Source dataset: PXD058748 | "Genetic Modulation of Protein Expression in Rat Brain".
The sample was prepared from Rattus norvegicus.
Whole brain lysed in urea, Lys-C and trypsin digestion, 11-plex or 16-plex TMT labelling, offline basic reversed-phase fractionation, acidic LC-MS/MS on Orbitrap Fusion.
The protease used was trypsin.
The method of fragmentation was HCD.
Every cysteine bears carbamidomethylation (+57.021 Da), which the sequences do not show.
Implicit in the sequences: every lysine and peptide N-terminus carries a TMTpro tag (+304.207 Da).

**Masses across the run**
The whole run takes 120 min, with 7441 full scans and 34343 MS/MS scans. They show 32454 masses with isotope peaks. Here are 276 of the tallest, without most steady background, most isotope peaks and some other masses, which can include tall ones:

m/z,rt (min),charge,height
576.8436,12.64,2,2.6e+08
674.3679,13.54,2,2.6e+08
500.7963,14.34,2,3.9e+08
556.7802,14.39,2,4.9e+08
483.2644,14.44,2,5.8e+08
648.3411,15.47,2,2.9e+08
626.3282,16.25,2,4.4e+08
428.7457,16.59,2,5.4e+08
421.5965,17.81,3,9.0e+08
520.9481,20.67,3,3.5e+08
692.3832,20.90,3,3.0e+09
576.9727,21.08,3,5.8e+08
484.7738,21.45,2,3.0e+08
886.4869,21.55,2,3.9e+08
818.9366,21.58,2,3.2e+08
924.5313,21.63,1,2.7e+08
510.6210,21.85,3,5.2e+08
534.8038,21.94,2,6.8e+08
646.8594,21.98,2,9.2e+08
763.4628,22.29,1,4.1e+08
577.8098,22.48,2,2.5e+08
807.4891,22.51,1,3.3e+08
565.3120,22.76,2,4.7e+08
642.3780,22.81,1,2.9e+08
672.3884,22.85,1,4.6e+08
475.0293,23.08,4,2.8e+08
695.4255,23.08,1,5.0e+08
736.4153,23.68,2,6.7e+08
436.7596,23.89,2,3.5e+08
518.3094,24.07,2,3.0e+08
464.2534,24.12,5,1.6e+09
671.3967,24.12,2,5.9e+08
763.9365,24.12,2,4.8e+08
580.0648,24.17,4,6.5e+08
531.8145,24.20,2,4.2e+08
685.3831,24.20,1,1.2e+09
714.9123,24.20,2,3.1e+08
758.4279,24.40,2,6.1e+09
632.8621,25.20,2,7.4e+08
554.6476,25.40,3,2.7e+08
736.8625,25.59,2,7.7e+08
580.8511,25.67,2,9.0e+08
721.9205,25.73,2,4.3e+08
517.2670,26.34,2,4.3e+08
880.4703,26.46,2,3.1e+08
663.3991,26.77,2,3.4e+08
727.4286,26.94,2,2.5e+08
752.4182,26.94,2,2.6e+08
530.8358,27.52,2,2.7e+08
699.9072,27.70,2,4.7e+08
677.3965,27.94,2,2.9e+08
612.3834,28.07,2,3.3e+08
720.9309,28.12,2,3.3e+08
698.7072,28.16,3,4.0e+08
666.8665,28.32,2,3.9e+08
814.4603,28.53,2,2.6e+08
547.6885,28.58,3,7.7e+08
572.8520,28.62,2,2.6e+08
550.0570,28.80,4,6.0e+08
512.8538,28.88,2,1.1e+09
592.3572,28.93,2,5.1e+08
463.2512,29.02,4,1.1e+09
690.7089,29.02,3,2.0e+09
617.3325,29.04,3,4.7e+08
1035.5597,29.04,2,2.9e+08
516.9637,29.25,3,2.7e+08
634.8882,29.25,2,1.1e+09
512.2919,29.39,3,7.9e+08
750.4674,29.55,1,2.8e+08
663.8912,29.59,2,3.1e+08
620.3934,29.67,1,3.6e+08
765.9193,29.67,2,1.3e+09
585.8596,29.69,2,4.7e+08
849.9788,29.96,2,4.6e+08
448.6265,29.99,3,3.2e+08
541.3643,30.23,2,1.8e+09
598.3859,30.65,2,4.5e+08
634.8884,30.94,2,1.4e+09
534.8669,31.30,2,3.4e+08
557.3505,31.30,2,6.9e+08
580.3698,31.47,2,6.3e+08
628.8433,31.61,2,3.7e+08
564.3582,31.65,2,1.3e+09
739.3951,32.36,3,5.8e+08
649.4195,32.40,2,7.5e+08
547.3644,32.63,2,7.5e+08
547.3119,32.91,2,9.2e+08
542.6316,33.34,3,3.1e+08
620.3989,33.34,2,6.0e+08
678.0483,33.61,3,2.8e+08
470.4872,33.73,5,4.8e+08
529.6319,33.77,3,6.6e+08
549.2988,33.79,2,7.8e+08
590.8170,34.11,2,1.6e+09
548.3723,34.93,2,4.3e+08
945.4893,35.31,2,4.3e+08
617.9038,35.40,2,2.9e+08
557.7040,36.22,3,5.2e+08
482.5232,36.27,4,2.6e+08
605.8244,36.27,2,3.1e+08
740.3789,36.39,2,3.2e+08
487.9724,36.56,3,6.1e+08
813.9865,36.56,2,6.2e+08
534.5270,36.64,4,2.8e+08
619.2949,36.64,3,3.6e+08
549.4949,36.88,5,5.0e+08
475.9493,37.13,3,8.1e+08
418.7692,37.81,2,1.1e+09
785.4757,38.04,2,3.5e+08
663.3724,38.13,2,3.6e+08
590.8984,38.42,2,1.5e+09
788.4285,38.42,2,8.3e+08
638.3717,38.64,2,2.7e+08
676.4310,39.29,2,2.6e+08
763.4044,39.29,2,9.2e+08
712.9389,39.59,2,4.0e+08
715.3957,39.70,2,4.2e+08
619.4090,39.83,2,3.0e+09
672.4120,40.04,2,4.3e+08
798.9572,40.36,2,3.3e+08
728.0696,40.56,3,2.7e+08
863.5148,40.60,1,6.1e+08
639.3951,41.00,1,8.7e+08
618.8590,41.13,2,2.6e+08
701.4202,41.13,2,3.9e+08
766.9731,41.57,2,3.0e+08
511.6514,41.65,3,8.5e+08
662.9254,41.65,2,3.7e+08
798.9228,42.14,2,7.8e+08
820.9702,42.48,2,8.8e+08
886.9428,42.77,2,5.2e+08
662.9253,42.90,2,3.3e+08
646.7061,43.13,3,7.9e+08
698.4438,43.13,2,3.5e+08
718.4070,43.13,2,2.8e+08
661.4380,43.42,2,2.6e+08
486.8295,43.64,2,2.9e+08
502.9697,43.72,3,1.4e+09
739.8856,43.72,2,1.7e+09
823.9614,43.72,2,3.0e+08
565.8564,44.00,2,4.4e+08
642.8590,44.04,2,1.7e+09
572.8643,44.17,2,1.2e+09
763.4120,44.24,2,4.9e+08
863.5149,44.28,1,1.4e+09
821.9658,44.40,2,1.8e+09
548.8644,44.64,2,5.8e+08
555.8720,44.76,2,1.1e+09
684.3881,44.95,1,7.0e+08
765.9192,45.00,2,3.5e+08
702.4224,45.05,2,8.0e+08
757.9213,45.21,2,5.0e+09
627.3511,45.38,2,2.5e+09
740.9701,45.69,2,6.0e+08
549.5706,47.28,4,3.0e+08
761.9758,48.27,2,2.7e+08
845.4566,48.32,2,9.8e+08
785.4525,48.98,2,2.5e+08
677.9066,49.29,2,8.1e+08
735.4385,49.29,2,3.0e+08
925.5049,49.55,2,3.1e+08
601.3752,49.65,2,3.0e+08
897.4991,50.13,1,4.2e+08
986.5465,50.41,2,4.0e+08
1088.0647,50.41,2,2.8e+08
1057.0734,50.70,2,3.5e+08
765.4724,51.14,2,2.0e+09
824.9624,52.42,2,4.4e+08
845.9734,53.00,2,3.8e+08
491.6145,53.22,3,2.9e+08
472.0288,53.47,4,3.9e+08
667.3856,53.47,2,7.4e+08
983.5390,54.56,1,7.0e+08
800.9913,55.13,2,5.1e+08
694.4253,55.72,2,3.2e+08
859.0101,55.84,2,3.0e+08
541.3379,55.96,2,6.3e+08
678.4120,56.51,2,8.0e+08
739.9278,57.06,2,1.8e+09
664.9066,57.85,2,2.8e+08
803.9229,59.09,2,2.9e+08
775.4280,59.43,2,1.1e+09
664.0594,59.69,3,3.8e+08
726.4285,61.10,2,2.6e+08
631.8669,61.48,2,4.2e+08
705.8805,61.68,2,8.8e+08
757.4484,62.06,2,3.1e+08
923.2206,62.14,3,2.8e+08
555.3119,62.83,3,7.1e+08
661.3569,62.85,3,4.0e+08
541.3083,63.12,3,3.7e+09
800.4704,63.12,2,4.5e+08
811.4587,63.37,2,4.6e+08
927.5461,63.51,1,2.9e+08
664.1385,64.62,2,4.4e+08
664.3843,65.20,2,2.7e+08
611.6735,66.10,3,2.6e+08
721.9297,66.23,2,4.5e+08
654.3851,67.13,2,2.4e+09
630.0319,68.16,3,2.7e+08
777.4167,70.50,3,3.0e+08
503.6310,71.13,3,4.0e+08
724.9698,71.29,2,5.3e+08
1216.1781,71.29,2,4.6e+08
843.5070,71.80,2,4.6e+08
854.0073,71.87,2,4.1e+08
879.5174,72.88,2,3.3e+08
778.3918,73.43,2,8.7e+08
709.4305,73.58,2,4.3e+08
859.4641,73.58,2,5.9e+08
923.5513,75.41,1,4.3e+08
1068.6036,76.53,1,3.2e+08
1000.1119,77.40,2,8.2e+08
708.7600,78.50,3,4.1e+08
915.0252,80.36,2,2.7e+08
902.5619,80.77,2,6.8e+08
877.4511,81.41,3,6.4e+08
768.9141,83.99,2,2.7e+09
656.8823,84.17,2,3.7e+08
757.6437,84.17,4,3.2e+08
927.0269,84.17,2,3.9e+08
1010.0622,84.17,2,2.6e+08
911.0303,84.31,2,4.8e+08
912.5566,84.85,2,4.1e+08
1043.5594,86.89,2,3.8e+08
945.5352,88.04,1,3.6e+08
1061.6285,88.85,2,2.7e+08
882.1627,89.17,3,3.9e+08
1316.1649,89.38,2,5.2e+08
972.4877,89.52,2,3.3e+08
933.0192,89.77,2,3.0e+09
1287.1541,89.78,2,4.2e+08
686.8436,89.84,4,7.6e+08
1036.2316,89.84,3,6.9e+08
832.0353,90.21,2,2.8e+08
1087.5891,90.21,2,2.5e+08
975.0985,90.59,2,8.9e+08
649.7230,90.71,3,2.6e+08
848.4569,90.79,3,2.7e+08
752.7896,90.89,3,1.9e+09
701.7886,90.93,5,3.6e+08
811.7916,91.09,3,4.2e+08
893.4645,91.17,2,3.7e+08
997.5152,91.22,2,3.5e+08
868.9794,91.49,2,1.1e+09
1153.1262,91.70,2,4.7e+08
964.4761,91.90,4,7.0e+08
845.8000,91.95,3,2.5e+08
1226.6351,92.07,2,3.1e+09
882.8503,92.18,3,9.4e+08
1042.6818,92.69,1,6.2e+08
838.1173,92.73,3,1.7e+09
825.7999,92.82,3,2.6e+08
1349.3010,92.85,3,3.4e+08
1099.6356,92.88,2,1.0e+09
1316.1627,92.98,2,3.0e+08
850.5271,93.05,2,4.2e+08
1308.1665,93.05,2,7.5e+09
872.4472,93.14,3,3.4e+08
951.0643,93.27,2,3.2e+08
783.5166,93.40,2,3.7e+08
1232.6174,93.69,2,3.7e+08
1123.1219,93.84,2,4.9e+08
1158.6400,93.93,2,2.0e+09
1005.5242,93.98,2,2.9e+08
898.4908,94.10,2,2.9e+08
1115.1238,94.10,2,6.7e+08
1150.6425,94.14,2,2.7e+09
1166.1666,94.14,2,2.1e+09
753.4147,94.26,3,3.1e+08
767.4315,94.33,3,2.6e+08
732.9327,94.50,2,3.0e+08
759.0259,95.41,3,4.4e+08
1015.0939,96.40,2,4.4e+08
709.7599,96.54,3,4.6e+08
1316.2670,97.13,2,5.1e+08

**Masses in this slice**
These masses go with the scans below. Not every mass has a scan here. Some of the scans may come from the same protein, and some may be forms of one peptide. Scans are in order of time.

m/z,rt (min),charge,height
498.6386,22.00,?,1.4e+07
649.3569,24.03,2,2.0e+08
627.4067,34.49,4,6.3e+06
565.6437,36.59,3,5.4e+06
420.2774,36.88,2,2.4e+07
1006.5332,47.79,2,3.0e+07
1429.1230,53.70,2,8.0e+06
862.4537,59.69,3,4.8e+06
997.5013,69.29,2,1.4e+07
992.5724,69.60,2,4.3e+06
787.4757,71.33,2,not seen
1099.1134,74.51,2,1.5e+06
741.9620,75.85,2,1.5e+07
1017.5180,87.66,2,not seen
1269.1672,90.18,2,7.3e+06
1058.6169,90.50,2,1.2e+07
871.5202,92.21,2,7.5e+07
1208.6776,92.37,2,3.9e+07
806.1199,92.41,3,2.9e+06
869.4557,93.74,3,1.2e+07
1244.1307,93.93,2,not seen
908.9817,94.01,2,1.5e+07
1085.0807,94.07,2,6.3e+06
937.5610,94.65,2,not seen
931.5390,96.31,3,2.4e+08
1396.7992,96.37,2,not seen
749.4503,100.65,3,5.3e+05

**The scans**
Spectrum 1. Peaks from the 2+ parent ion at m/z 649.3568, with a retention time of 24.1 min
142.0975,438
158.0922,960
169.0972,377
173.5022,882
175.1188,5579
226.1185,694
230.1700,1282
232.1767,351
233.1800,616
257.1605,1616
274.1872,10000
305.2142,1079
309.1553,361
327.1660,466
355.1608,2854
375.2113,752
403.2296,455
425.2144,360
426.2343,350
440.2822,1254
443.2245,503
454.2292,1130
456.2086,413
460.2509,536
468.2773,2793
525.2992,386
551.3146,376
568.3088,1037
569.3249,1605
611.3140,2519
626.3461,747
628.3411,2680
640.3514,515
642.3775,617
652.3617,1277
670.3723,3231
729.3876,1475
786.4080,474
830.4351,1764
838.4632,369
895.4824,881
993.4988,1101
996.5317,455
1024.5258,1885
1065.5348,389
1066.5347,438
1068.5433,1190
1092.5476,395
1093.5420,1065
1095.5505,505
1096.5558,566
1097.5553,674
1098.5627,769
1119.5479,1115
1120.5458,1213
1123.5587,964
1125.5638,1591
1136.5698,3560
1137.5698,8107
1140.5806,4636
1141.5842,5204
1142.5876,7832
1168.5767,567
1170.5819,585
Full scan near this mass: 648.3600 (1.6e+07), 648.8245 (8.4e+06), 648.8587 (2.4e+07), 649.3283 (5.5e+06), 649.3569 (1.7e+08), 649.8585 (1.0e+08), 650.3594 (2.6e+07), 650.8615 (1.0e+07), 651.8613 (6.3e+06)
Call: YTTPAGEVR (secure, 99%)
From: Aminopeptidase (Npepps, F1M9V7)
Peak identities: y1 = 175.1188 | y2 = 274.1872 | y3 = 403.2296 | y4 = 460.2509 | y6 = 628.3411 | y7 = 729.3876 | y8 = 830.4351 | b1 = 468.2773 | b2 = 569.3249 | b3 = 670.3723 | b5 = 838.4632 | b6 = 895.4824 | b7 = 1024.5258 | y1-NH3 = 158.0922 | y2-NH3 = 257.1605 | y4-NH3 = 443.2245 | y6-NH3 = 611.3140 | b2-H2O = 551.3146 | b3-H2O = 652.3617 | a1 = 440.2822 | a3 = 642.3775 | a7 = 996.5317 | prec-H2O++ = 640.3514 | int PA = 169.0972 | int PAG = 226.1185 | int TPAG = 327.1660 | int PAGE = 355.1608 | int PAGEV = 454.2292 | cleaved tag = 305.2142

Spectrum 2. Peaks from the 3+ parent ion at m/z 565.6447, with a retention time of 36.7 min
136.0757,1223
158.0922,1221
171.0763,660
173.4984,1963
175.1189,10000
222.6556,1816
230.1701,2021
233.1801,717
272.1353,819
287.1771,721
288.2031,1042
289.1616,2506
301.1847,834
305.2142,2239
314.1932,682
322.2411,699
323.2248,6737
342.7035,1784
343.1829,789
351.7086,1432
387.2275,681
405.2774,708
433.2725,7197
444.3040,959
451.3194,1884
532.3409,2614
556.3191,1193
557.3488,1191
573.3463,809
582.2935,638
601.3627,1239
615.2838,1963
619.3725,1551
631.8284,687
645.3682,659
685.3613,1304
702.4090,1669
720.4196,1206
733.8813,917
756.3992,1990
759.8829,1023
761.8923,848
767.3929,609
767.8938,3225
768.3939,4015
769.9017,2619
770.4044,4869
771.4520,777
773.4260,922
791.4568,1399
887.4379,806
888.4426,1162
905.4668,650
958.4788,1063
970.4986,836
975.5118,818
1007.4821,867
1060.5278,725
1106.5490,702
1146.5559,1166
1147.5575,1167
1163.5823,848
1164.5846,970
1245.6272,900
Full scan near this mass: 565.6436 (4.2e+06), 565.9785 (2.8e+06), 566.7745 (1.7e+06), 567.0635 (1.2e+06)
Call: QVSTAMAEEIRR (secure, 99%)
From: Mitofusin-2 (Mfn2, Q8R500)
Peak identities: y1 = 175.1189 | y3 = 444.3040 | y3++ = 222.6556 | y4 = 573.3463 | y4++ = 287.1771 | y6 = 773.4260 | y8 = 975.5118 | y10 = 1163.5823 | y10++ = 582.2935 | y11++ = 631.8284 | b1 = 433.2725 | b2 = 532.3409 | b3 = 619.3725 | b4 = 720.4196 | b5 = 791.4568 | y1-NH3 = 158.0922 | y2-NH3 = 314.1932 | y4-NH3 = 556.3191 | y5-NH3 = 685.3613 | y5-NH3++ = 343.1829 | y6-NH3 = 756.3992 | y7-NH3 = 887.4379 | y8-NH3 = 958.4788 | y10-NH3 = 1146.5559 | y11-NH3 = 1245.6272 | b3-H2O = 601.3627 | b4-H2O = 702.4090 | b6-NH3 = 905.4668 | a1 = 405.2774 | cleaved tag = 305.2142 | y10-NH3 13C = 1147.5575 | y10 13C = 1164.5846

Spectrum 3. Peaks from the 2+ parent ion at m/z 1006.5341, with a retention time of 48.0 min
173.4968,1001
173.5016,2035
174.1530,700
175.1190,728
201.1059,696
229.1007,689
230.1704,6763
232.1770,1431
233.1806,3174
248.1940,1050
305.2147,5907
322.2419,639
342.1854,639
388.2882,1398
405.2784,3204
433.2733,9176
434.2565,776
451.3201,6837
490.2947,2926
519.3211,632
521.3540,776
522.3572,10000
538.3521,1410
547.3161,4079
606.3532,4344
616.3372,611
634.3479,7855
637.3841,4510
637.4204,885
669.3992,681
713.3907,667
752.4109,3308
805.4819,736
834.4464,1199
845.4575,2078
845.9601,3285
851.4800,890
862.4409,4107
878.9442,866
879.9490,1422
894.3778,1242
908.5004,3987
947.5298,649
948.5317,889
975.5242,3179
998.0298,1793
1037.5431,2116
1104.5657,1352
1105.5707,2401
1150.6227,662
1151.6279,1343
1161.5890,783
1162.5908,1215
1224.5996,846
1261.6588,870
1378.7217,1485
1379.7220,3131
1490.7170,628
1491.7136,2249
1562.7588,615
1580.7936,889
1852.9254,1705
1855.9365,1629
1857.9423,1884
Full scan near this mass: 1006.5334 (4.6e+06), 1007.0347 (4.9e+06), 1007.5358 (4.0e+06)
Call: QGGSPMIEGVDDAK (secure, 99%)
From: Unconventional myosin-Va (Myo5a, A0A8I5ZJ51)
Peak identities: y1 = 451.3201 | y2 = 522.3572 | y3 = 637.3841 | y4 = 752.4109 | y5 = 851.4800 | y6 = 908.5004 | y7 = 1037.5431 | y8 = 1150.6227 | y10 = 1378.7217 | b1 = 433.2733 | b2 = 490.2947 | b3 = 547.3161 | b4 = 634.3479 | b6 = 862.4409 | b7 = 975.5242 | b8 = 1104.5657 | b9 = 1161.5890 | b12 = 1490.7170 | y5-NH3 = 834.4464 | y13-NH3 = 1562.7588 | b4-H2O = 616.3372 | b5-H2O = 713.3907 | a1 = 405.2784 | a3 = 519.3211 | a4 = 606.3532 | a7 = 947.5298 | prec-NH3++ = 998.0298 | int PM-CO = 201.1059 | int PM = 229.1007 | int PMI = 342.1854 | cleaved tag = 305.2147

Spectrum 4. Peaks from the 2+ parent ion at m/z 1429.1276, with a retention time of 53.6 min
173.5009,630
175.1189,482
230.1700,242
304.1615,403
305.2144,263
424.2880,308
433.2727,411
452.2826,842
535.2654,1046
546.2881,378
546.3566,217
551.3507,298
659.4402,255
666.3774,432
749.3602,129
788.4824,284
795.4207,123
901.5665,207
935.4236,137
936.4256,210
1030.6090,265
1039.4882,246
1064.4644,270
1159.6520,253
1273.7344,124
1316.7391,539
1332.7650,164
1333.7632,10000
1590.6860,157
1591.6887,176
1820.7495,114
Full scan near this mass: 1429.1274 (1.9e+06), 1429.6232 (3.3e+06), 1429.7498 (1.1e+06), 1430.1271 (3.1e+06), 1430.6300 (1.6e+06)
Call: FVDEEDGGDGQAGPDEGEVDSCLR (probable, 90%)
From: Actin-related protein 2/3 complex subunit 5 (Arpc5, Q4KLF8)
Peak identities: y1 = 175.1189 | y4 = 535.2654 | y6 = 749.3602 | y8 = 935.4236 | y9 = 1064.4644 | b1 = 452.2826 | b2 = 551.3507 | b3 = 666.3774 | b4 = 795.4207 | b6 = 1039.4882 | a1 = 424.2880 | cleaved tag = 305.2144

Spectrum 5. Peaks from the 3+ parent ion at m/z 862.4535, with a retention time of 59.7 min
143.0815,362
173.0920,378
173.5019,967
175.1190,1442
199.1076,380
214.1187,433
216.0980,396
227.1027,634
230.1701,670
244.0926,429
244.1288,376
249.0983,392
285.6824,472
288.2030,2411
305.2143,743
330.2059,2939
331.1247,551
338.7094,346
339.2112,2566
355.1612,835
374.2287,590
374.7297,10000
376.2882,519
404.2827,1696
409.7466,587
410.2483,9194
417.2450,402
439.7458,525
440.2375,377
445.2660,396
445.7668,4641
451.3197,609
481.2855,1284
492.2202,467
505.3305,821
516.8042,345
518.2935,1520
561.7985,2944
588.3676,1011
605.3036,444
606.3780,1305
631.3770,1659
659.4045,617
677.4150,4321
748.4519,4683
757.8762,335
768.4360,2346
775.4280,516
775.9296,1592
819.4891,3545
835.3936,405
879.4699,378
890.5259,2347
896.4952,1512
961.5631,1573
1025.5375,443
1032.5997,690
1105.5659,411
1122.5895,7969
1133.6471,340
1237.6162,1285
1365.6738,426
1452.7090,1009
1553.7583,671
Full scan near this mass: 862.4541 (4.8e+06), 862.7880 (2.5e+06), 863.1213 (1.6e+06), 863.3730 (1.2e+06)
Call: VTTAAAAAATSQDPEQHLTELR (secure, 99%)
From: COP9 signalosome subunit 7A (Cops7a, G3V8Z9)
Peak identities: y1 = 175.1190 | y2 = 288.2030 | y3 = 417.2450 | y4 = 518.2935 | y5 = 631.3770 | y6 = 768.4360 | y7 = 896.4952 | y8 = 1025.5375 | y9 = 1122.5895 | y9++ = 561.7985 | y10 = 1237.6162 | y11 = 1365.6738 | y12 = 1452.7090 | y13 = 1553.7583 | b1 = 404.2827 | b2 = 505.3305 | b3 = 606.3780 | b4 = 677.4150 | b5 = 748.4519 | b6 = 819.4891 | b7 = 890.5259 | b8 = 961.5631 | b9 = 1032.5997 | b10 = 1133.6471 | y7-NH3 = 879.4699 | y7-H2O++ = 439.7458 | y7-NH3++ = 440.2375 | y9-NH3 = 1105.5659 | b3-H2O = 588.3676 | b4-H2O = 659.4045 | a1 = 376.2882 | int AA = 143.0815 | int TA = 173.0920 | int PE-CO = 199.1076 | int AAA = 214.1187 | int SQ = 216.0980 | int PE = 227.1027 | int QD = 244.0926 | int TAA = 244.1288 | int SQD = 331.1247 | int PEQ = 355.1612 | int PEQH = 492.2202 | int PEQHL = 605.3036 | cleaved tag = 305.2143

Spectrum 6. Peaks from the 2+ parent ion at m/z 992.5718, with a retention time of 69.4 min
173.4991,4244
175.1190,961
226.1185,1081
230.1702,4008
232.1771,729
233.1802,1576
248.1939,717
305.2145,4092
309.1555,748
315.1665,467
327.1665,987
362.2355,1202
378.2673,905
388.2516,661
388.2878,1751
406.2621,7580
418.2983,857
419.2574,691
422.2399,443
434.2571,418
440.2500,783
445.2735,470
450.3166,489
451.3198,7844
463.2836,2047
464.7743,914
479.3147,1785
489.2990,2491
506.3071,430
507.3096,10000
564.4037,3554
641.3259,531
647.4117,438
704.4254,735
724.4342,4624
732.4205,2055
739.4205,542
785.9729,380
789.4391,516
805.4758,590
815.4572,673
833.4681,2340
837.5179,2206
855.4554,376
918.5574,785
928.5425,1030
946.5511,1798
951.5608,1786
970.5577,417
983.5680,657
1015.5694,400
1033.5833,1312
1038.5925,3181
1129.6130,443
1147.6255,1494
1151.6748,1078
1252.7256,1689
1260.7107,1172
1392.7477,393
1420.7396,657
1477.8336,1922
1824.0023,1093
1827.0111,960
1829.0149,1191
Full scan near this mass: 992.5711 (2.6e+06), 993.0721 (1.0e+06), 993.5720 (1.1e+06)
Call: TTPQTLSNLCLK (secure, 99%)
From: Protein argonaute-2 (Eif2c2, A6HRV1)
Peak identities: y1 = 451.3198 | y2 = 564.4037 | y3 = 724.4342 | y4 = 837.5179 | y5 = 951.5608 | y6 = 1038.5925 | y7 = 1151.6748 | y8 = 1252.7256 | y10 = 1477.8336 | y10++ = 739.4205 | b1 = 406.2621 | b2 = 507.3096 | b4 = 732.4205 | b5 = 833.4681 | b6 = 946.5511 | b7 = 1033.5833 | b8 = 1147.6255 | b9 = 1260.7107 | b10 = 1420.7396 | b2-H2O = 489.2990 | b5-H2O = 815.4572 | b6-H2O = 928.5425 | b7-H2O = 1015.5694 | b8-H2O = 1129.6130 | a1 = 378.2673 | a2 = 479.3147 | a4 = 704.4254 | a5 = 805.4758 | a6 = 918.5574 | a10 = 1392.7477 | prec-H2O++ = 983.5680 | int PQ = 226.1185 | int TPQ-H2O = 309.1555 | int LSN = 315.1665 | int TPQ = 327.1665 | int PQTL = 440.2500 | int PQTLSN = 641.3259 | cleaved tag = 305.2145

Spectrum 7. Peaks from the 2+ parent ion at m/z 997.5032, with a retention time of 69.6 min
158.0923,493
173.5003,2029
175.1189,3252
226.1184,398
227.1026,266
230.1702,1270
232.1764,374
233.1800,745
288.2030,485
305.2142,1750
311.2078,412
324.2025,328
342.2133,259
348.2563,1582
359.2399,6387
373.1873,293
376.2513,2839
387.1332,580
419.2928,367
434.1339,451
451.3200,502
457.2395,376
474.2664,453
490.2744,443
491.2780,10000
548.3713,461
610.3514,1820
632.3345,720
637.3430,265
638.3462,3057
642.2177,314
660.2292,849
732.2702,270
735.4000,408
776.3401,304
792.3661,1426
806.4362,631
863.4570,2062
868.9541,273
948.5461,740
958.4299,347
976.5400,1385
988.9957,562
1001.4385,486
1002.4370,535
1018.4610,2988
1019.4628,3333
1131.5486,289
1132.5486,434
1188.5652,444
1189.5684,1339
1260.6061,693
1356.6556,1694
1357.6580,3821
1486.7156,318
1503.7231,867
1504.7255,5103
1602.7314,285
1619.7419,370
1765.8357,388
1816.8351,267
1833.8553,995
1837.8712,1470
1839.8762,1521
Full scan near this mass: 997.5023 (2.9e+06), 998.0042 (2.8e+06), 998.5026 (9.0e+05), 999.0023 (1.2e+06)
Call: ADFPAGIPECGTDALR (secure, 99%)
From: Valine--tRNA ligase (Vars1, Q04462)
Peak identities: y1 = 175.1189 | y2 = 288.2030 | y3 = 359.2399 | y4 = 474.2664 | y6 = 632.3345 | y7 = 792.3661 | y9 = 1018.4610 | y10 = 1131.5486 | y11 = 1188.5652 | y13 = 1356.6556 | y14 = 1503.7231 | b1 = 376.2513 | b2 = 491.2780 | b3 = 638.3462 | b4 = 735.4000 | b5 = 806.4362 | b6 = 863.4570 | b7 = 976.5400 | y1-NH3 = 158.0923 | y3-NH3 = 342.2133 | y4-NH3 = 457.2395 | y9-NH3 = 1001.4385 | a1 = 348.2563 | a3 = 610.3514 | a7 = 948.5461 | prec-NH3++ = 988.9957 | int PAG = 226.1184 | int PE = 227.1026 | int FPAG = 373.1873 | int PEC = 387.1332 | int CGTD = 434.1339 | int PECGTD = 660.2292 | cleaved tag = 305.2142 | y9-NH3 13C = 1002.4370 | y9 13C = 1019.4628

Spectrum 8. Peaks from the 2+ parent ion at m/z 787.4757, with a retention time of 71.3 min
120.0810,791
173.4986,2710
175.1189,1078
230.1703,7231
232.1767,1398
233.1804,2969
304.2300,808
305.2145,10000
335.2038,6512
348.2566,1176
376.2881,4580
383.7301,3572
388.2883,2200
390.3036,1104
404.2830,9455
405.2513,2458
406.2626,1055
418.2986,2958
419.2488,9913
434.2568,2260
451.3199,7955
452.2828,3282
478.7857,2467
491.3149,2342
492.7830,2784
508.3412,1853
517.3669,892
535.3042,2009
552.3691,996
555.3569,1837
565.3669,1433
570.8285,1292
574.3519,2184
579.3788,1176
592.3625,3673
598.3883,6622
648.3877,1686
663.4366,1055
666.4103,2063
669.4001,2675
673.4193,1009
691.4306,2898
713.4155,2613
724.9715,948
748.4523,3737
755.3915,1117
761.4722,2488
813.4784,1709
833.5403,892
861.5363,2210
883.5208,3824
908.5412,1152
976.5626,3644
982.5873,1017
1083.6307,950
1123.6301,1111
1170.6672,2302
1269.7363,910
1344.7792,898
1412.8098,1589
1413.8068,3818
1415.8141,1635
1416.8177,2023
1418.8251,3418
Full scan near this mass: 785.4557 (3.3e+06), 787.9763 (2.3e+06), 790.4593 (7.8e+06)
Call: ETLLFSAGK (secure, 99%)
From: SLIT and NTRK-like family, member 3 (Slitrk3, D4A062)
Peak identities: y1 = 451.3199 | y2 = 508.3412 | y3 = 579.3788 | y4 = 666.4103 | y5 = 813.4784 | b1 = 434.2568 | b2 = 535.3042 | b3 = 648.3877 | b4 = 761.4722 | b5 = 908.5412 | b8 = 1123.6301 | y2-NH3 = 491.3149 | a1 = 406.2626 | imm(F) = 120.0810 | cleaved tag = 305.2145

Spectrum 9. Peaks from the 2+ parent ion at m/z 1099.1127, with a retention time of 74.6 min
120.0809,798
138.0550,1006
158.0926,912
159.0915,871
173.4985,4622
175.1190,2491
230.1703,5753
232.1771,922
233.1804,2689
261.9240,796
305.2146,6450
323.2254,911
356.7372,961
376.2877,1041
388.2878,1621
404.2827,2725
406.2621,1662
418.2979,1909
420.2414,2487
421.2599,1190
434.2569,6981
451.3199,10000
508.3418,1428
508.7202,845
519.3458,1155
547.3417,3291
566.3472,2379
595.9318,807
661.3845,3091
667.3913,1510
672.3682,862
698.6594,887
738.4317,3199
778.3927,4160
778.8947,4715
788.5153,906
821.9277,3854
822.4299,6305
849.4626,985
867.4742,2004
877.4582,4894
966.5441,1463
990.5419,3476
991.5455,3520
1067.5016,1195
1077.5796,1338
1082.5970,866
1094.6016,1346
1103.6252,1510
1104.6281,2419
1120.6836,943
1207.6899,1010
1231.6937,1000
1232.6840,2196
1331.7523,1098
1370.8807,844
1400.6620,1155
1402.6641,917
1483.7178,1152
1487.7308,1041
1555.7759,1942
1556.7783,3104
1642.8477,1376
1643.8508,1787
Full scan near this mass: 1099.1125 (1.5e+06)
Call: EINSEIIQVEATDK (secure, 99%)
From: FAT atypical cadherin 1 (Fat1, A0A8I6AQL3)
Peak identities: y1 = 451.3199 | y2 = 566.3472 | y3 = 667.3913 | y4 = 738.4317 | y5 = 867.4742 | y6 = 966.5441 | y7 = 1094.6016 | y8 = 1207.6899 | b1 = 434.2569 | b2 = 547.3417 | b3 = 661.3845 | b5 = 877.4582 | b6 = 990.5419 | b7 = 1103.6252 | b8 = 1231.6937 | y5-H2O = 849.4626 | y7-NH3 = 1077.5796 | a1 = 406.2621 | a2 = 519.3458 | cleaved tag = 305.2146 | b6 13C = 991.5455

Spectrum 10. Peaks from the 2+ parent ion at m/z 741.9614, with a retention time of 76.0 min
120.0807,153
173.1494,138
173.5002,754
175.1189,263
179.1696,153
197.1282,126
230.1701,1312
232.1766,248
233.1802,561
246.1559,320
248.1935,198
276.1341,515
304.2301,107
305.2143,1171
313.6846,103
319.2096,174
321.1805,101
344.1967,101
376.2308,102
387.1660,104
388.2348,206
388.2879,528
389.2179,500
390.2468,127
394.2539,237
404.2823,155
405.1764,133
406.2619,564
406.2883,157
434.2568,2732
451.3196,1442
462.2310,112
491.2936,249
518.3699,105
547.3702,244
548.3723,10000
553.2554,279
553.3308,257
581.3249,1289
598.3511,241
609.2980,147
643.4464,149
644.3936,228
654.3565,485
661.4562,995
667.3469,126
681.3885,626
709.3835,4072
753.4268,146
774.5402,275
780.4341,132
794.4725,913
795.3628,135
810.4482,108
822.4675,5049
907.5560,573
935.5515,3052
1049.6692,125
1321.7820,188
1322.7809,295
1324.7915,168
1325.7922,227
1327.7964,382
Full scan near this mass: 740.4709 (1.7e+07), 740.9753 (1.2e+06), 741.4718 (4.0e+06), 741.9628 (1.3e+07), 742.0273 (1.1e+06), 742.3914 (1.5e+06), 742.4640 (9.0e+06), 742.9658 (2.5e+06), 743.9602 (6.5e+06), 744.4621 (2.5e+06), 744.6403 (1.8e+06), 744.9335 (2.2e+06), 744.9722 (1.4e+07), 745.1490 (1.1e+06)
Call: EFQLIPK (probable, 85%)
From: WD repeat and FYVE domain-containing protein 3 (Wdfy3, A0A8I6A7K7)
Peak identities: y1 = 451.3196 | y2 = 548.3723 | y3 = 661.4562 | y4 = 774.5402 | y6 = 1049.6692 | b1 = 434.2568 | b2 = 581.3249 | b3 = 709.3835 | b4 = 822.4675 | b5 = 935.5515 | y3-H2O = 643.4464 | a1 = 406.2619 | a2 = 553.3308 | a3 = 681.3885 | a4 = 794.4725 | a5 = 907.5560 | int FQ = 276.1341 | int FQL = 389.2179 | imm(F) = 120.0807 | cleaved tag = 305.2143

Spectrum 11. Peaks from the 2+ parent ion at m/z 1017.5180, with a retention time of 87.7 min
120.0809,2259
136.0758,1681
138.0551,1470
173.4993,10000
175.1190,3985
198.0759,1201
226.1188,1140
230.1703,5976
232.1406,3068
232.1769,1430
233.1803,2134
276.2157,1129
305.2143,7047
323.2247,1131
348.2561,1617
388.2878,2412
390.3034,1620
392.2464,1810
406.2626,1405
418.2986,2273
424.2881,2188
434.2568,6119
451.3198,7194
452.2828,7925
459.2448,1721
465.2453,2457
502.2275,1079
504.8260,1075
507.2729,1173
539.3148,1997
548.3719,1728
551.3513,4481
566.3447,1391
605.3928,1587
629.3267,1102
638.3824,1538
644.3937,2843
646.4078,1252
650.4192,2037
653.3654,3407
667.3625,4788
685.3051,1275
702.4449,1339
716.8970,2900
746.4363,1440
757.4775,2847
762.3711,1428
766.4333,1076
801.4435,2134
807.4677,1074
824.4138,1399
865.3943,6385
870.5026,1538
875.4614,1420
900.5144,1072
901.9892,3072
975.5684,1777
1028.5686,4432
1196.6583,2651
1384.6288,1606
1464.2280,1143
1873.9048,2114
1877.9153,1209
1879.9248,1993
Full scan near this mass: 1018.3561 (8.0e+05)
Call: FVVGYALDYNEHFR (secure, 99%)
From: Hypoxanthine-guanine phosphoribosyltransferase (Hprt1, P27605)
Peak identities: y1 = 175.1190 | y3 = 459.2448 | y6 = 865.3943 | y11 = 1384.6288 | b1 = 452.2828 | b2 = 551.3513 | b3 = 650.4192 | b5 = 870.5026 | y5-NH3 = 685.3051 | a1 = 424.2881 | imm(F) = 120.0809 | imm(Y) = 136.0758 | cleaved tag = 305.2143

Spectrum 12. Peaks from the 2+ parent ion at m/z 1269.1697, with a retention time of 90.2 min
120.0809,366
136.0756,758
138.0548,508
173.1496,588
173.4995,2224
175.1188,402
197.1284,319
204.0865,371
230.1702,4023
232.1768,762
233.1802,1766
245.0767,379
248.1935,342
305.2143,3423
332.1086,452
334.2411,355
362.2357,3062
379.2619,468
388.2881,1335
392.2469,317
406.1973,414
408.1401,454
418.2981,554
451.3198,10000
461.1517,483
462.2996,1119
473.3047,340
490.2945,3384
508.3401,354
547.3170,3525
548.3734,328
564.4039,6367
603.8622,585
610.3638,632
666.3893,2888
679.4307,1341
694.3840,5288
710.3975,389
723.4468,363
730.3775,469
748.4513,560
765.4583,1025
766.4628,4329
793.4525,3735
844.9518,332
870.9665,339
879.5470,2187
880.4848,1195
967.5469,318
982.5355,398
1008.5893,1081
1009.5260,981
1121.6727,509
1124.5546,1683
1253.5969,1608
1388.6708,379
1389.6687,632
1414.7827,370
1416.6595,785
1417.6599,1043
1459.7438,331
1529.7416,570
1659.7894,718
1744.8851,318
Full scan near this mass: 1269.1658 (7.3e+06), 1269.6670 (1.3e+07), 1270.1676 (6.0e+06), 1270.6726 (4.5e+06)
Call: GQGFVSEDEYLEISDIK (secure, 99%)
From: Opioid-binding protein/cell adhesion molecule (Opcml, P32736)
Peak identities: y1 = 451.3198 | y2 = 564.4039 | y3 = 679.4307 | y4 = 766.4628 | y5 = 879.5470 | y6 = 1008.5893 | y7 = 1121.6727 | y12 = 1744.8851 | b1 = 362.2357 | b2 = 490.2945 | b3 = 547.3170 | b4 = 694.3840 | b5 = 793.4525 | b6 = 880.4848 | b7 = 1009.5260 | b8 = 1124.5546 | b9 = 1253.5969 | b10 = 1416.6595 | b11 = 1529.7416 | y4-H2O = 748.4513 | a1 = 334.2411 | a2 = 462.2996 | a4 = 666.3893 | a5 = 765.4583 | a10 = 1388.6708 | int ED = 245.0767 | int SED = 332.1086 | int EYL = 406.1973 | int DEY = 408.1401 | int SEDE = 461.1517 | imm(F) = 120.0809 | imm(Y) = 136.0756 | cleaved tag = 305.2143 | a10 13C = 1389.6687 | b10 13C = 1417.6599

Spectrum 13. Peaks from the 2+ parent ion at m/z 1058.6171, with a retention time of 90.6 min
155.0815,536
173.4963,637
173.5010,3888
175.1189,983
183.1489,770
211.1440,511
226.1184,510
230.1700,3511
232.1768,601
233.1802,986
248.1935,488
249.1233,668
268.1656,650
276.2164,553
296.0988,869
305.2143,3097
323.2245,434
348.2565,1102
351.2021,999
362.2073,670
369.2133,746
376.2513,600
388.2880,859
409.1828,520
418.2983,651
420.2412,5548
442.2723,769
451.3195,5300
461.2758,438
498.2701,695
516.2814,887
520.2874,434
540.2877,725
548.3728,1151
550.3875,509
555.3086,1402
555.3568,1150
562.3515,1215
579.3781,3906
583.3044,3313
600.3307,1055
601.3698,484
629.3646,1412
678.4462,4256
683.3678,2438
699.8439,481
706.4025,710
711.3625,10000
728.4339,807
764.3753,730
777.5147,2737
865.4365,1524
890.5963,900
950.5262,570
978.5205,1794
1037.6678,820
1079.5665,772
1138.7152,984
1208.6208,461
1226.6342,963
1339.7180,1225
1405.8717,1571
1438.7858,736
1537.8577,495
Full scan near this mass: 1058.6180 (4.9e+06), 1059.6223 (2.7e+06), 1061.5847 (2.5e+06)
Call: DYQPGITFIVVQK (secure, 99%)
From: Protein argonaute-2 (Eif2c2, A6HRV1)
Peak identities: y1 = 451.3195 | y2 = 579.3781 | y3 = 678.4462 | y4 = 777.5147 | y5 = 890.5963 | y6 = 1037.6678 | y7 = 1138.7152 | y10 = 1405.8717 | b1 = 420.2412 | b2 = 583.3044 | b3 = 711.3625 | b5 = 865.4365 | b6 = 978.5205 | b7 = 1079.5665 | b8 = 1226.6342 | b9 = 1339.7180 | b10 = 1438.7858 | b11 = 1537.8577 | y2-NH3 = 562.3515 | b8-H2O = 1208.6208 | a2 = 555.3086 | a3 = 683.3678 | a6 = 950.5262 | int PG = 155.0815 | int QP = 226.1184 | int TF = 249.1233 | int PGI = 268.1656 | int ITF = 362.2073 | int PGIT = 369.2133 | int TFIV = 461.2758 | int PGITF = 516.2814 | int PGITFI = 629.3646 | cleaved tag = 305.2143

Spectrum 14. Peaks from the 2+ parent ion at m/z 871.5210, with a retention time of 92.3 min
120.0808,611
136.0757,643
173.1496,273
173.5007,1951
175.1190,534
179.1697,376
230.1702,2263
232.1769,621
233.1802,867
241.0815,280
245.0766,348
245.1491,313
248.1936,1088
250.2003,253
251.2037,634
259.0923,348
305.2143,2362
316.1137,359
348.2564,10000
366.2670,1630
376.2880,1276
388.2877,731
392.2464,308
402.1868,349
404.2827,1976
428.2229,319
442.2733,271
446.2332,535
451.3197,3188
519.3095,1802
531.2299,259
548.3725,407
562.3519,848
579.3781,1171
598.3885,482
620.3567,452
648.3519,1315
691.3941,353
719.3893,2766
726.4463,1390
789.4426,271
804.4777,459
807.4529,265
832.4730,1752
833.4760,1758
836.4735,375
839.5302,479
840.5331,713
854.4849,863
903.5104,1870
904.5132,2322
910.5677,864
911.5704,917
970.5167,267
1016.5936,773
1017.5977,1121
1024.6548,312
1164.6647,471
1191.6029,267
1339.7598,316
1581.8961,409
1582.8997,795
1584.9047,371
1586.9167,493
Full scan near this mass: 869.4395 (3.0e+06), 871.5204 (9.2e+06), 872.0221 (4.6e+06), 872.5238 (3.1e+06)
Call: VDEAIALFQK (secure, 99%)
From: Valine--tRNA ligase (Vars1, Q04462)
Peak identities: y1 = 451.3197 | y2 = 579.3781 | y3 = 726.4463 | y4 = 839.5302 | y5 = 910.5677 | b1 = 404.2827 | b2 = 519.3095 | b3 = 648.3519 | b4 = 719.3893 | b5 = 832.4730 | b6 = 903.5104 | b7 = 1016.5936 | y2-NH3 = 562.3519 | a1 = 376.2880 | a3 = 620.3567 | a4 = 691.3941 | a5 = 804.4777 | int DEA = 316.1137 | imm(F) = 120.0808 | cleaved tag = 305.2143 | b5 13C = 833.4760 | y5 13C = 911.5704

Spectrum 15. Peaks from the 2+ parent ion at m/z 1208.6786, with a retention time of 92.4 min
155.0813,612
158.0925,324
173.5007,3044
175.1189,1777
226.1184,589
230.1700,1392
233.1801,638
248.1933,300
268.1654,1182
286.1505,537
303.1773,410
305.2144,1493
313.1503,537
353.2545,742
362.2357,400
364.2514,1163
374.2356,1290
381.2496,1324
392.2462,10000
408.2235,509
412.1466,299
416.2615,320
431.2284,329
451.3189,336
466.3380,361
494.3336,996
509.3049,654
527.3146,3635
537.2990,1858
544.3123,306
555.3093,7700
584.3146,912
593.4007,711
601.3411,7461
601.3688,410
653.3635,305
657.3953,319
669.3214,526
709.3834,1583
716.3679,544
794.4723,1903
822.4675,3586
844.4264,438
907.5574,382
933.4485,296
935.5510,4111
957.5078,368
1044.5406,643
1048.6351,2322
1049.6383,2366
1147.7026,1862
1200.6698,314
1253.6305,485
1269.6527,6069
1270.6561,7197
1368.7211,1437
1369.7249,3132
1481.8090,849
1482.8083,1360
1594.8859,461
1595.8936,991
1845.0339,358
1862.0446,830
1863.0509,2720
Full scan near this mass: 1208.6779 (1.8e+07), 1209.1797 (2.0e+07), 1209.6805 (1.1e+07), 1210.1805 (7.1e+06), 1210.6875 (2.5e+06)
Call: SYPGLLIVPQSIQDNALQR (secure, 99%)
From: SET binding factor 1 (Sbf1, M0RAP5)
Peak identities: y1 = 175.1189 | y2 = 303.1773 | y3 = 416.2615 | y5 = 601.3411 | y6 = 716.3679 | y7 = 844.4264 | y8 = 957.5078 | y9 = 1044.5406 | y11 = 1269.6527 | y12 = 1368.7211 | y13 = 1481.8090 | y14 = 1594.8859 | y17 = 1862.0446 | b1 = 392.2462 | b2 = 555.3093 | b4 = 709.3834 | b5 = 822.4675 | b6 = 935.5510 | b7 = 1048.6351 | b8 = 1147.7026 | y1-NH3 = 158.0925 | y2-NH3 = 286.1505 | y5-NH3 = 584.3146 | y17-NH3 = 1845.0339 | b2-H2O = 537.2990 | a1 = 364.2514 | a2 = 527.3146 | a5 = 794.4723 | a6 = 907.5574 | int PG = 155.0813 | int PQ = 226.1184 | int PGL = 268.1654 | int PQS = 313.1503 | int PGLL = 381.2496 | int YPGL = 431.2284 | int PGLLI = 494.3336 | int PGLLIV = 593.4007 | int PQSIQD = 669.3214 | cleaved tag = 305.2144 | b7 13C = 1049.6383 | y11 13C = 1270.6561 | y13 13C = 1482.8083

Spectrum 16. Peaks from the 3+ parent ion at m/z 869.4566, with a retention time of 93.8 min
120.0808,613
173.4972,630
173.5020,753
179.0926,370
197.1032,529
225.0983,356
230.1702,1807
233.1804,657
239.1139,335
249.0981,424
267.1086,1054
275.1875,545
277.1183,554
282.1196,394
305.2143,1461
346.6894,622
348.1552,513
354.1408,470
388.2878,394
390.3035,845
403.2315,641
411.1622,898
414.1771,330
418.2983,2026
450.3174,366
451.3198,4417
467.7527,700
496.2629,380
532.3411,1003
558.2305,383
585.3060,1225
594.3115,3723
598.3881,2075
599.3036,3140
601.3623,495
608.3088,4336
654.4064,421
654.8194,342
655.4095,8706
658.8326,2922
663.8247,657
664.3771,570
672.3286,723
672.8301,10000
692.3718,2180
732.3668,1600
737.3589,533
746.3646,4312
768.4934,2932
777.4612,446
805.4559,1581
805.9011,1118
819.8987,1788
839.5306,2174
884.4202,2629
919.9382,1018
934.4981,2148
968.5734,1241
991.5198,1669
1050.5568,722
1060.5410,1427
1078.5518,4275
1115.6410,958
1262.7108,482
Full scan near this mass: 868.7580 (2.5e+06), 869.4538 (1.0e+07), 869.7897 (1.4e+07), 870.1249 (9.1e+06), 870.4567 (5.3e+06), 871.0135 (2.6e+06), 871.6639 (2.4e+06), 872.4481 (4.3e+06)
Call: INCLEGSHEFFEAIGFK (secure, 99%)
From: UBX domain protein 6 (Ubxn6, A0A0G2K012)
Peak identities: y1 = 451.3198 | y2 = 598.3881 | y3 = 655.4095 | y4 = 768.4934 | y5 = 839.5306 | y6 = 968.5734 | y7 = 1115.6410 | y8 = 1262.7108 | b1 = 418.2983 | b2 = 532.3411 | b3 = 692.3718 | b4 = 805.4559 | b5 = 934.4981 | b6 = 991.5198 | b7 = 1078.5518 | b8++ = 608.3088 | b9++ = 672.8301 | b10++ = 746.3646 | b11++ = 819.8987 | b12++ = 884.4202 | b13++ = 919.9382 | b7-H2O = 1060.5410 | b8-H2O++ = 599.3036 | b9-H2O++ = 663.8247 | b10-H2O++ = 737.3589 | a1 = 390.3035 | a3 = 664.3771 | a4 = 777.4612 | a7 = 1050.5568 | int SH-CO = 197.1032 | int SH = 225.0983 | int HE-CO = 239.1139 | int HE-H2O = 249.0981 | int HE = 267.1086 | int EF = 277.1183 | int GSH = 282.1196 | int FEA = 348.1552 | int SHE = 354.1408 | int EGSH = 411.1622 | int HEF = 414.1771 | imm(F) = 120.0808 | cleaved tag = 305.2143

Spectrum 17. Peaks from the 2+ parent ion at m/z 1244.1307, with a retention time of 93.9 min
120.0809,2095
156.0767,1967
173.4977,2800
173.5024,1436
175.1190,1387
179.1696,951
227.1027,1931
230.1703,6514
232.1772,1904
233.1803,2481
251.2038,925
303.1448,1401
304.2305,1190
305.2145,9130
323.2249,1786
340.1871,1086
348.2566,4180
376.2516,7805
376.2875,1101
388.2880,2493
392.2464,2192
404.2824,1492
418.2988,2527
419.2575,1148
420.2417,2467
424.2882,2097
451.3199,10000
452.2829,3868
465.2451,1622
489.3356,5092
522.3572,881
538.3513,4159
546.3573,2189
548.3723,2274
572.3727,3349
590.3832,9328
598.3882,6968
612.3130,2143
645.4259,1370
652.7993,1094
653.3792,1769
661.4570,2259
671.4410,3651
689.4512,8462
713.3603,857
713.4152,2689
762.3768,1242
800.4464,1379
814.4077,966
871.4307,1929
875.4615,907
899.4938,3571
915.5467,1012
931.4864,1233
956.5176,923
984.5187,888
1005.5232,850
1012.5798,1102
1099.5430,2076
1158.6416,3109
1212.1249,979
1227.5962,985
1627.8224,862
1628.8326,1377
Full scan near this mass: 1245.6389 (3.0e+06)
Call: FCTTGIDGAM[+15.9949]TIWDFK (secure, 99%)
From: Actin-related protein 2/3 complex subunit 1A (Arpc1a, Q99PD4)
Peak identities: y1 = 451.3199 | y2 = 598.3882 | y3 = 713.4152 | y4 = 899.4938 | y5 = 1012.5798 | b1 = 452.2829 | b2 = 612.3130 | b3 = 713.3603 | b4 = 814.4077 | b5 = 871.4307 | b6 = 984.5187 | b7 = 1099.5430 | b9 = 1227.5962 | a1 = 424.2882 | a6 = 956.5176 | prec-CH4SO++ = 1212.1249 | imm(F) = 120.0809 | cleaved tag = 305.2145

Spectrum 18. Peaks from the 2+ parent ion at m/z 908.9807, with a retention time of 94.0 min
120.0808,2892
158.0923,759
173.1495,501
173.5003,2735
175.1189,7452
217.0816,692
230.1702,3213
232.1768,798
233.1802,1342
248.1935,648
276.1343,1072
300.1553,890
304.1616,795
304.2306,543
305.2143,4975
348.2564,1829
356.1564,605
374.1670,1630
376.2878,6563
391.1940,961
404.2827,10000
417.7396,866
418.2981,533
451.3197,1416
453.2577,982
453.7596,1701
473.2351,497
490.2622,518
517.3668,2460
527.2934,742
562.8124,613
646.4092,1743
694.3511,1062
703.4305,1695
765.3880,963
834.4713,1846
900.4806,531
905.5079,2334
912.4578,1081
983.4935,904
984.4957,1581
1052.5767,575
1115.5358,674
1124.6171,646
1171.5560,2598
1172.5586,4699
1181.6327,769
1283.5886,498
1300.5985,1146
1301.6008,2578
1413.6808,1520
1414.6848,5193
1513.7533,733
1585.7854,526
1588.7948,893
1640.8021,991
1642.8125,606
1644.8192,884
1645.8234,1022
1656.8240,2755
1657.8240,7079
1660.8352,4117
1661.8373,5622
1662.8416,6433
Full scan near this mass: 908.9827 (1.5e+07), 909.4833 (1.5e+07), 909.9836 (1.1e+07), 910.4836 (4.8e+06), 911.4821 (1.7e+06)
Call: VLEGMAFAGFVSER (secure, 99%)
From: SET binding factor 1 (Sbf1, M0RAP5)
Peak identities: y1 = 175.1189 | y2 = 304.1616 | y3 = 391.1940 | y4 = 490.2622 | y6 = 694.3511 | y7 = 765.3880 | y8 = 912.4578 | y9 = 983.4935 | y11 = 1171.5560 | y12 = 1300.5985 | y13 = 1413.6808 | b1 = 404.2827 | b2 = 517.3668 | b3 = 646.4092 | b4 = 703.4305 | b5 = 834.4713 | b6 = 905.5079 | b7 = 1052.5767 | y1-NH3 = 158.0923 | y3-NH3 = 374.1670 | y4-NH3 = 473.2351 | a1 = 376.2878 | int SE = 217.0816 | int FAG = 276.1343 | int LEG = 300.1553 | imm(F) = 120.0808 | cleaved tag = 305.2143

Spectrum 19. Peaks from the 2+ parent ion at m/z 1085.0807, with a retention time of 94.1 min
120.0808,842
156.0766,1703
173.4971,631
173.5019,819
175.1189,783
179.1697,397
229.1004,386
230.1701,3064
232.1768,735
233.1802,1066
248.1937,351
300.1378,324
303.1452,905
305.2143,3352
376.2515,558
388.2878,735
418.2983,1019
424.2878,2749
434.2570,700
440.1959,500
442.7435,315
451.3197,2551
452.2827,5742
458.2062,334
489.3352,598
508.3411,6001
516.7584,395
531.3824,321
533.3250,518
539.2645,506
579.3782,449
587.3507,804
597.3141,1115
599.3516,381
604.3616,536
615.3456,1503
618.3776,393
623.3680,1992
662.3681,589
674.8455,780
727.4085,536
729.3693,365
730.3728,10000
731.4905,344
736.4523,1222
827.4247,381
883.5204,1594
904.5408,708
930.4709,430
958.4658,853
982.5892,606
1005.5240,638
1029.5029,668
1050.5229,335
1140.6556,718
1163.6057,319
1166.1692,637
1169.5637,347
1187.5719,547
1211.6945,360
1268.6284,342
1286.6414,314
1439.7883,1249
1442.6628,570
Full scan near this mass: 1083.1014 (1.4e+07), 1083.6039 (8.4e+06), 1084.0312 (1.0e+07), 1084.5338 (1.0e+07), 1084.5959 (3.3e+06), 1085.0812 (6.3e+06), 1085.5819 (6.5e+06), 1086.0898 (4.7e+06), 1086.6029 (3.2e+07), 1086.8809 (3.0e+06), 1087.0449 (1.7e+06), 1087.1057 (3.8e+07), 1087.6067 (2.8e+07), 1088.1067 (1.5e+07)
Call: FYDPMAGTVFLDGK (secure, 99%)
From: P-type phospholipid transporter (Abcb1a, A0A9K3Y745)
Peak identities: y1 = 451.3197 | y2 = 508.3411 | y3 = 623.3680 | y4 = 736.4523 | y5 = 883.5204 | y6 = 982.5892 | y8 = 1140.6556 | y9 = 1211.6945 | y11 = 1439.7883 | b1 = 452.2827 | b2 = 615.3456 | b3 = 730.3728 | b4 = 827.4247 | b5 = 958.4658 | b6 = 1029.5029 | b8 = 1187.5719 | b9 = 1286.6414 | b8-H2O = 1169.5637 | b9-H2O = 1268.6284 | a1 = 424.2878 | a2 = 587.3507 | a5 = 930.4709 | int PM = 229.1004 | int PMA = 300.1378 | int PMAGT = 458.2062 | imm(F) = 120.0808 | cleaved tag = 305.2143

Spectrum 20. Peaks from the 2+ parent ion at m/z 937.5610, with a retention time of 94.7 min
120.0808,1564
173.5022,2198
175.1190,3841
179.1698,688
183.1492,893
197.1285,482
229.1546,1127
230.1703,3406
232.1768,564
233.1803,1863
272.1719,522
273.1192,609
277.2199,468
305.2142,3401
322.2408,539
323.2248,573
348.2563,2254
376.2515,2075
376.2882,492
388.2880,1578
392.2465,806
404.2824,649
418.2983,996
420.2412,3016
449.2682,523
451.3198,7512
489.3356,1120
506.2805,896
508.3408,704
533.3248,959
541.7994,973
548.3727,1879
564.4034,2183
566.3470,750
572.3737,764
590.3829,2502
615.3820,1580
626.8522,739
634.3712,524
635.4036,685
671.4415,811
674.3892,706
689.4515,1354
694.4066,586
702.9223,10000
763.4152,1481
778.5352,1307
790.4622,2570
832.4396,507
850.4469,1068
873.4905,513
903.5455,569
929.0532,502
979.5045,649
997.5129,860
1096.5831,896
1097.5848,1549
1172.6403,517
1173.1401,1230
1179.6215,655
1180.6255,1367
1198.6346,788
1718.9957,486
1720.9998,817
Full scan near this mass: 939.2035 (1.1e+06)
Call: DLTESFVTILK (secure, 99%)
From: AP-4 complex subunit epsilon (Ap4e1, A0ABK0M9P9)
Peak identities: y1 = 451.3198 | y2 = 564.4034 | y4 = 778.5352 | b1 = 420.2412 | b2 = 533.3248 | b3 = 634.3712 | b4 = 763.4152 | b5 = 850.4469 | b6 = 997.5129 | b7 = 1096.5831 | b5-H2O = 832.4396 | b6-H2O = 979.5045 | b8-H2O = 1179.6215 | a1 = 392.2465 | prec-NH3++ = 929.0532 | imm(F) = 120.0808 | cleaved tag = 305.2142

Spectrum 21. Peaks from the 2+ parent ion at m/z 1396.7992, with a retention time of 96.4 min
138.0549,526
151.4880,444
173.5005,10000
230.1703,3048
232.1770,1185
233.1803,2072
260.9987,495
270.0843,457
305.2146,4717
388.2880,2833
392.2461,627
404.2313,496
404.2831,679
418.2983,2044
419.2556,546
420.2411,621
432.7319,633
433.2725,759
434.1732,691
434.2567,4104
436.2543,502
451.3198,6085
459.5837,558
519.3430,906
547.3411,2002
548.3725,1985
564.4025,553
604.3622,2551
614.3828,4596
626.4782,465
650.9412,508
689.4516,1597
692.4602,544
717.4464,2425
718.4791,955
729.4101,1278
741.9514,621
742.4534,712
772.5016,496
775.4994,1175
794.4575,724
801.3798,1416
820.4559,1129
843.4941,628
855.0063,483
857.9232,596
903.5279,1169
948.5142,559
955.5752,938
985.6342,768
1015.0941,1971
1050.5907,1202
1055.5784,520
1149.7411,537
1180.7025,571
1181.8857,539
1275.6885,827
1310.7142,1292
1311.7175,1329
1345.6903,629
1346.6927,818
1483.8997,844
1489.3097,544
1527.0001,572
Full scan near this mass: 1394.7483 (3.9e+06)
Call: EIGLWFKPEELIDYK (secure, 99%)
From: Nucleoside diphosphate kinase B (Nme2, P19804)
Peak identities: y1 = 451.3198 | y2 = 614.3828 | y3 = 729.4101 | y5 = 955.5752 | y8 = 1310.7142 | b1 = 434.2567 | b2 = 547.3411 | b3 = 604.3622 | b4 = 717.4464 | b5 = 903.5279 | b6 = 1050.5907 | b7++ = 741.9514 | b9++ = 855.0063 | a2 = 519.3430 | a4 = 689.4516 | cleaved tag = 305.2146 | b7++ 13C = 742.4534 | y8 13C = 1311.7175

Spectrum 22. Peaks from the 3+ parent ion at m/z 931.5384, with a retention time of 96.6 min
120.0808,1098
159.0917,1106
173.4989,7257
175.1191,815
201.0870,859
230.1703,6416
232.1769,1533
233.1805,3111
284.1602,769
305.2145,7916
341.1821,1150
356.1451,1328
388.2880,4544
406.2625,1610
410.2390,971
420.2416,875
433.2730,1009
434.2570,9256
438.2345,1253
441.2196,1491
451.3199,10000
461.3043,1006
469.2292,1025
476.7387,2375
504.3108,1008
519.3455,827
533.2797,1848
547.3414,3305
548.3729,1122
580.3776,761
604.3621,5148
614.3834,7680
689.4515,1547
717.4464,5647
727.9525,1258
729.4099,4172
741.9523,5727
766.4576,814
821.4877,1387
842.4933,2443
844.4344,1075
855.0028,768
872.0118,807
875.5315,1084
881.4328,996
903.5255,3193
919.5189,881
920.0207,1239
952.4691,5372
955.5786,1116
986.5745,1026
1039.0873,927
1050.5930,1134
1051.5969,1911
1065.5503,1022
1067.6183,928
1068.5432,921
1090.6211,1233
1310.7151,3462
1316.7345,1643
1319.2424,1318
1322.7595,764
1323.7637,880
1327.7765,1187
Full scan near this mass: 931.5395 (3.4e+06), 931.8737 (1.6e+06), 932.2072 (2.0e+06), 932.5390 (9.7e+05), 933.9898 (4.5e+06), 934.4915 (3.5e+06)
Same neutral mass as scan 21, in a different charge state and at about the same time. Shared peaks include that scan's b6, b7++, b9++, y1, y2, y3, y5 and y8.
Call: EIGLWFKPEELIDYK (secure, 99%)
From: Nucleoside diphosphate kinase B (Nme2, P19804)
Peak identities: y1 = 451.3199 | y2 = 614.3834 | y3 = 729.4099 | y4 = 842.4933 | y5 = 955.5786 | y8 = 1310.7151 | y9++ = 872.0118 | b1 = 434.2570 | b2 = 547.3414 | b3 = 604.3621 | b4 = 717.4464 | b5 = 903.5255 | b6 = 1050.5930 | b7++ = 741.9523 | b9++ = 855.0028 | b10++ = 919.5189 | a1 = 406.2625 | a2 = 519.3455 | a4 = 689.4515 | a5 = 875.5315 | int PEE = 356.1451 | int PEEL = 469.2292 | int FK = 580.3776 | int WFK = 766.4576 | imm(F) = 120.0808 | imm(W) = 159.0917 | cleaved tag = 305.2145 | b10++ 13C = 920.0207

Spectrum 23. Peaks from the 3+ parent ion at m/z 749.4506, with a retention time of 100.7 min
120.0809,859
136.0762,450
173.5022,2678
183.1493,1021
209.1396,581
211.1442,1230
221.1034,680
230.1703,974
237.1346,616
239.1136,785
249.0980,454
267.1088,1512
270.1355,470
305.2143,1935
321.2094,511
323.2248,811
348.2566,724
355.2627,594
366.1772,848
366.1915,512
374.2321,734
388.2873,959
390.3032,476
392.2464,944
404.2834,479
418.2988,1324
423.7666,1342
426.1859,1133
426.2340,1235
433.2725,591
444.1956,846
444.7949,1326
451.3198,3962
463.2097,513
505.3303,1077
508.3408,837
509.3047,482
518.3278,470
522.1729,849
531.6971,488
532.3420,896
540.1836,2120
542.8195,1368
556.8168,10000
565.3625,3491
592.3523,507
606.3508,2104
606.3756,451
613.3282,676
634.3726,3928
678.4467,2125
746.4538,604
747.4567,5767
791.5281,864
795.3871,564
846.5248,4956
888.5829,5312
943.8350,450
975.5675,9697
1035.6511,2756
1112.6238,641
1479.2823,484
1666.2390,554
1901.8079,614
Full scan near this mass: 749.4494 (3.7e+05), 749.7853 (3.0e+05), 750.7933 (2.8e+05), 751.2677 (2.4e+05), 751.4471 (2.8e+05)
Call: LSELVEHVFPLLNK (secure, 99%)
From: phosphatidate phosphatase (Lpin2, A0A0G2JY62)
Peak identities: y1 = 451.3198 | y2 = 565.3625 | y3 = 678.4467 | y4 = 791.5281 | y5 = 888.5829 | y5++ = 444.7949 | y6 = 1035.6511 | y6++ = 518.3278 | b1 = 418.2988 | b2 = 505.3303 | b3 = 634.3726 | b4 = 747.4567 | b5 = 846.5248 | b6 = 975.5675 | b7 = 1112.6238 | b7++ = 556.8168 | b8++ = 606.3508 | a1 = 390.3032 | a3 = 606.3756 | int PL-CO = 183.1493 | int HV-CO = 209.1396 | int PL = 211.1442 | int HV = 237.1346 | int EH-CO = 239.1136 | int EH-H2O = 249.0980 | int EH = 267.1088 | int VEH = 366.1772 | imm(F) = 120.0809 | cleaved tag = 305.2143

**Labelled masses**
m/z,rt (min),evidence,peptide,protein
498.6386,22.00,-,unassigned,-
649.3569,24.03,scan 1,YTTPAGEVR,Npepps
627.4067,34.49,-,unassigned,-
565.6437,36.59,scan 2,QVSTAMAEEIRR,Mfn2
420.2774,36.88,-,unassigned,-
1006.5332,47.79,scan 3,QGGSPMIEGVDDAK,Myo5a
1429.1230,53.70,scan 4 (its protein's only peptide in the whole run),FVDEEDGGDGQAGPDEGEVDSCLR,Arpc5 (rests on one peptide)
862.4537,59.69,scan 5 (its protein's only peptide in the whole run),VTTAAAAAATSQDPEQHLTELR,Cops7a (rests on one peptide)
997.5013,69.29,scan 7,ADFPAGIPECGTDALR,Vars1
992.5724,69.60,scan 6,TTPQTLSNLCLK,Eif2c2
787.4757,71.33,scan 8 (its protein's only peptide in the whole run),ETLLFSAGK,Slitrk3 (rests on one peptide)
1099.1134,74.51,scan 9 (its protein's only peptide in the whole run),EINSEIIQVEATDK,Fat1 (rests on one peptide)
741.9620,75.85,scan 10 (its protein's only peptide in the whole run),EFQLIPK,Wdfy3 (rests on one peptide)
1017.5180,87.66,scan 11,FVVGYALDYNEHFR,Hprt1
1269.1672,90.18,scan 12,GQGFVSEDEYLEISDIK,Opcml
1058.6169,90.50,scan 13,DYQPGITFIVVQK,Eif2c2
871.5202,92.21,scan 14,VDEAIALFQK,Vars1
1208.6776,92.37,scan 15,SYPGLLIVPQSIQDNALQR,Sbf1
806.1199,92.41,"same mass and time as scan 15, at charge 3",SYPGLLIVPQSIQDNALQR,Sbf1
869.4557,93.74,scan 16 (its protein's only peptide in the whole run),INCLEGSHEFFEAIGFK,Ubxn6 (rests on one peptide)
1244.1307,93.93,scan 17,FCTTGIDGAM[+15.9949]TIWDFK,Arpc1a
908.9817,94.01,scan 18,VLEGMAFAGFVSER,Sbf1
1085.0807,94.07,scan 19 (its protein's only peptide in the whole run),FYDPMAGTVFLDGK,Abcb1a (rests on one peptide)
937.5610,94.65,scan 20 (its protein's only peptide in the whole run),DLTESFVTILK,Ap4e1 (rests on one peptide)
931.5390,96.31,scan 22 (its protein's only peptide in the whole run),EIGLWFKPEELIDYK,Nme2 (rests on one peptide)
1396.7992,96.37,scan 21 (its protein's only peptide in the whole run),EIGLWFKPEELIDYK,Nme2 (rests on one peptide)
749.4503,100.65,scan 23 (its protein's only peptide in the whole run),LSELVEHVFPLLNK,Lpin2 (rests on one peptide)

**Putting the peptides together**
- Scans 6 and 13: 2 peptides of Protein argonaute-2 (Eif2c2, A6HRV1). These scans cover residues 576-587 and 718-730 of its 880 residues.
- Scans 7 and 14: 2 peptides of Valine--tRNA ligase (Vars1, Q04462). These scans cover residues 908-923 and 1253-1262 of its 1264 residues.
- Scans 15 and 18: 2 peptides of SET binding factor 1 (Sbf1, M0RAP5). These scans cover residues 419-432 and 1164-1182 of its 1893 residues.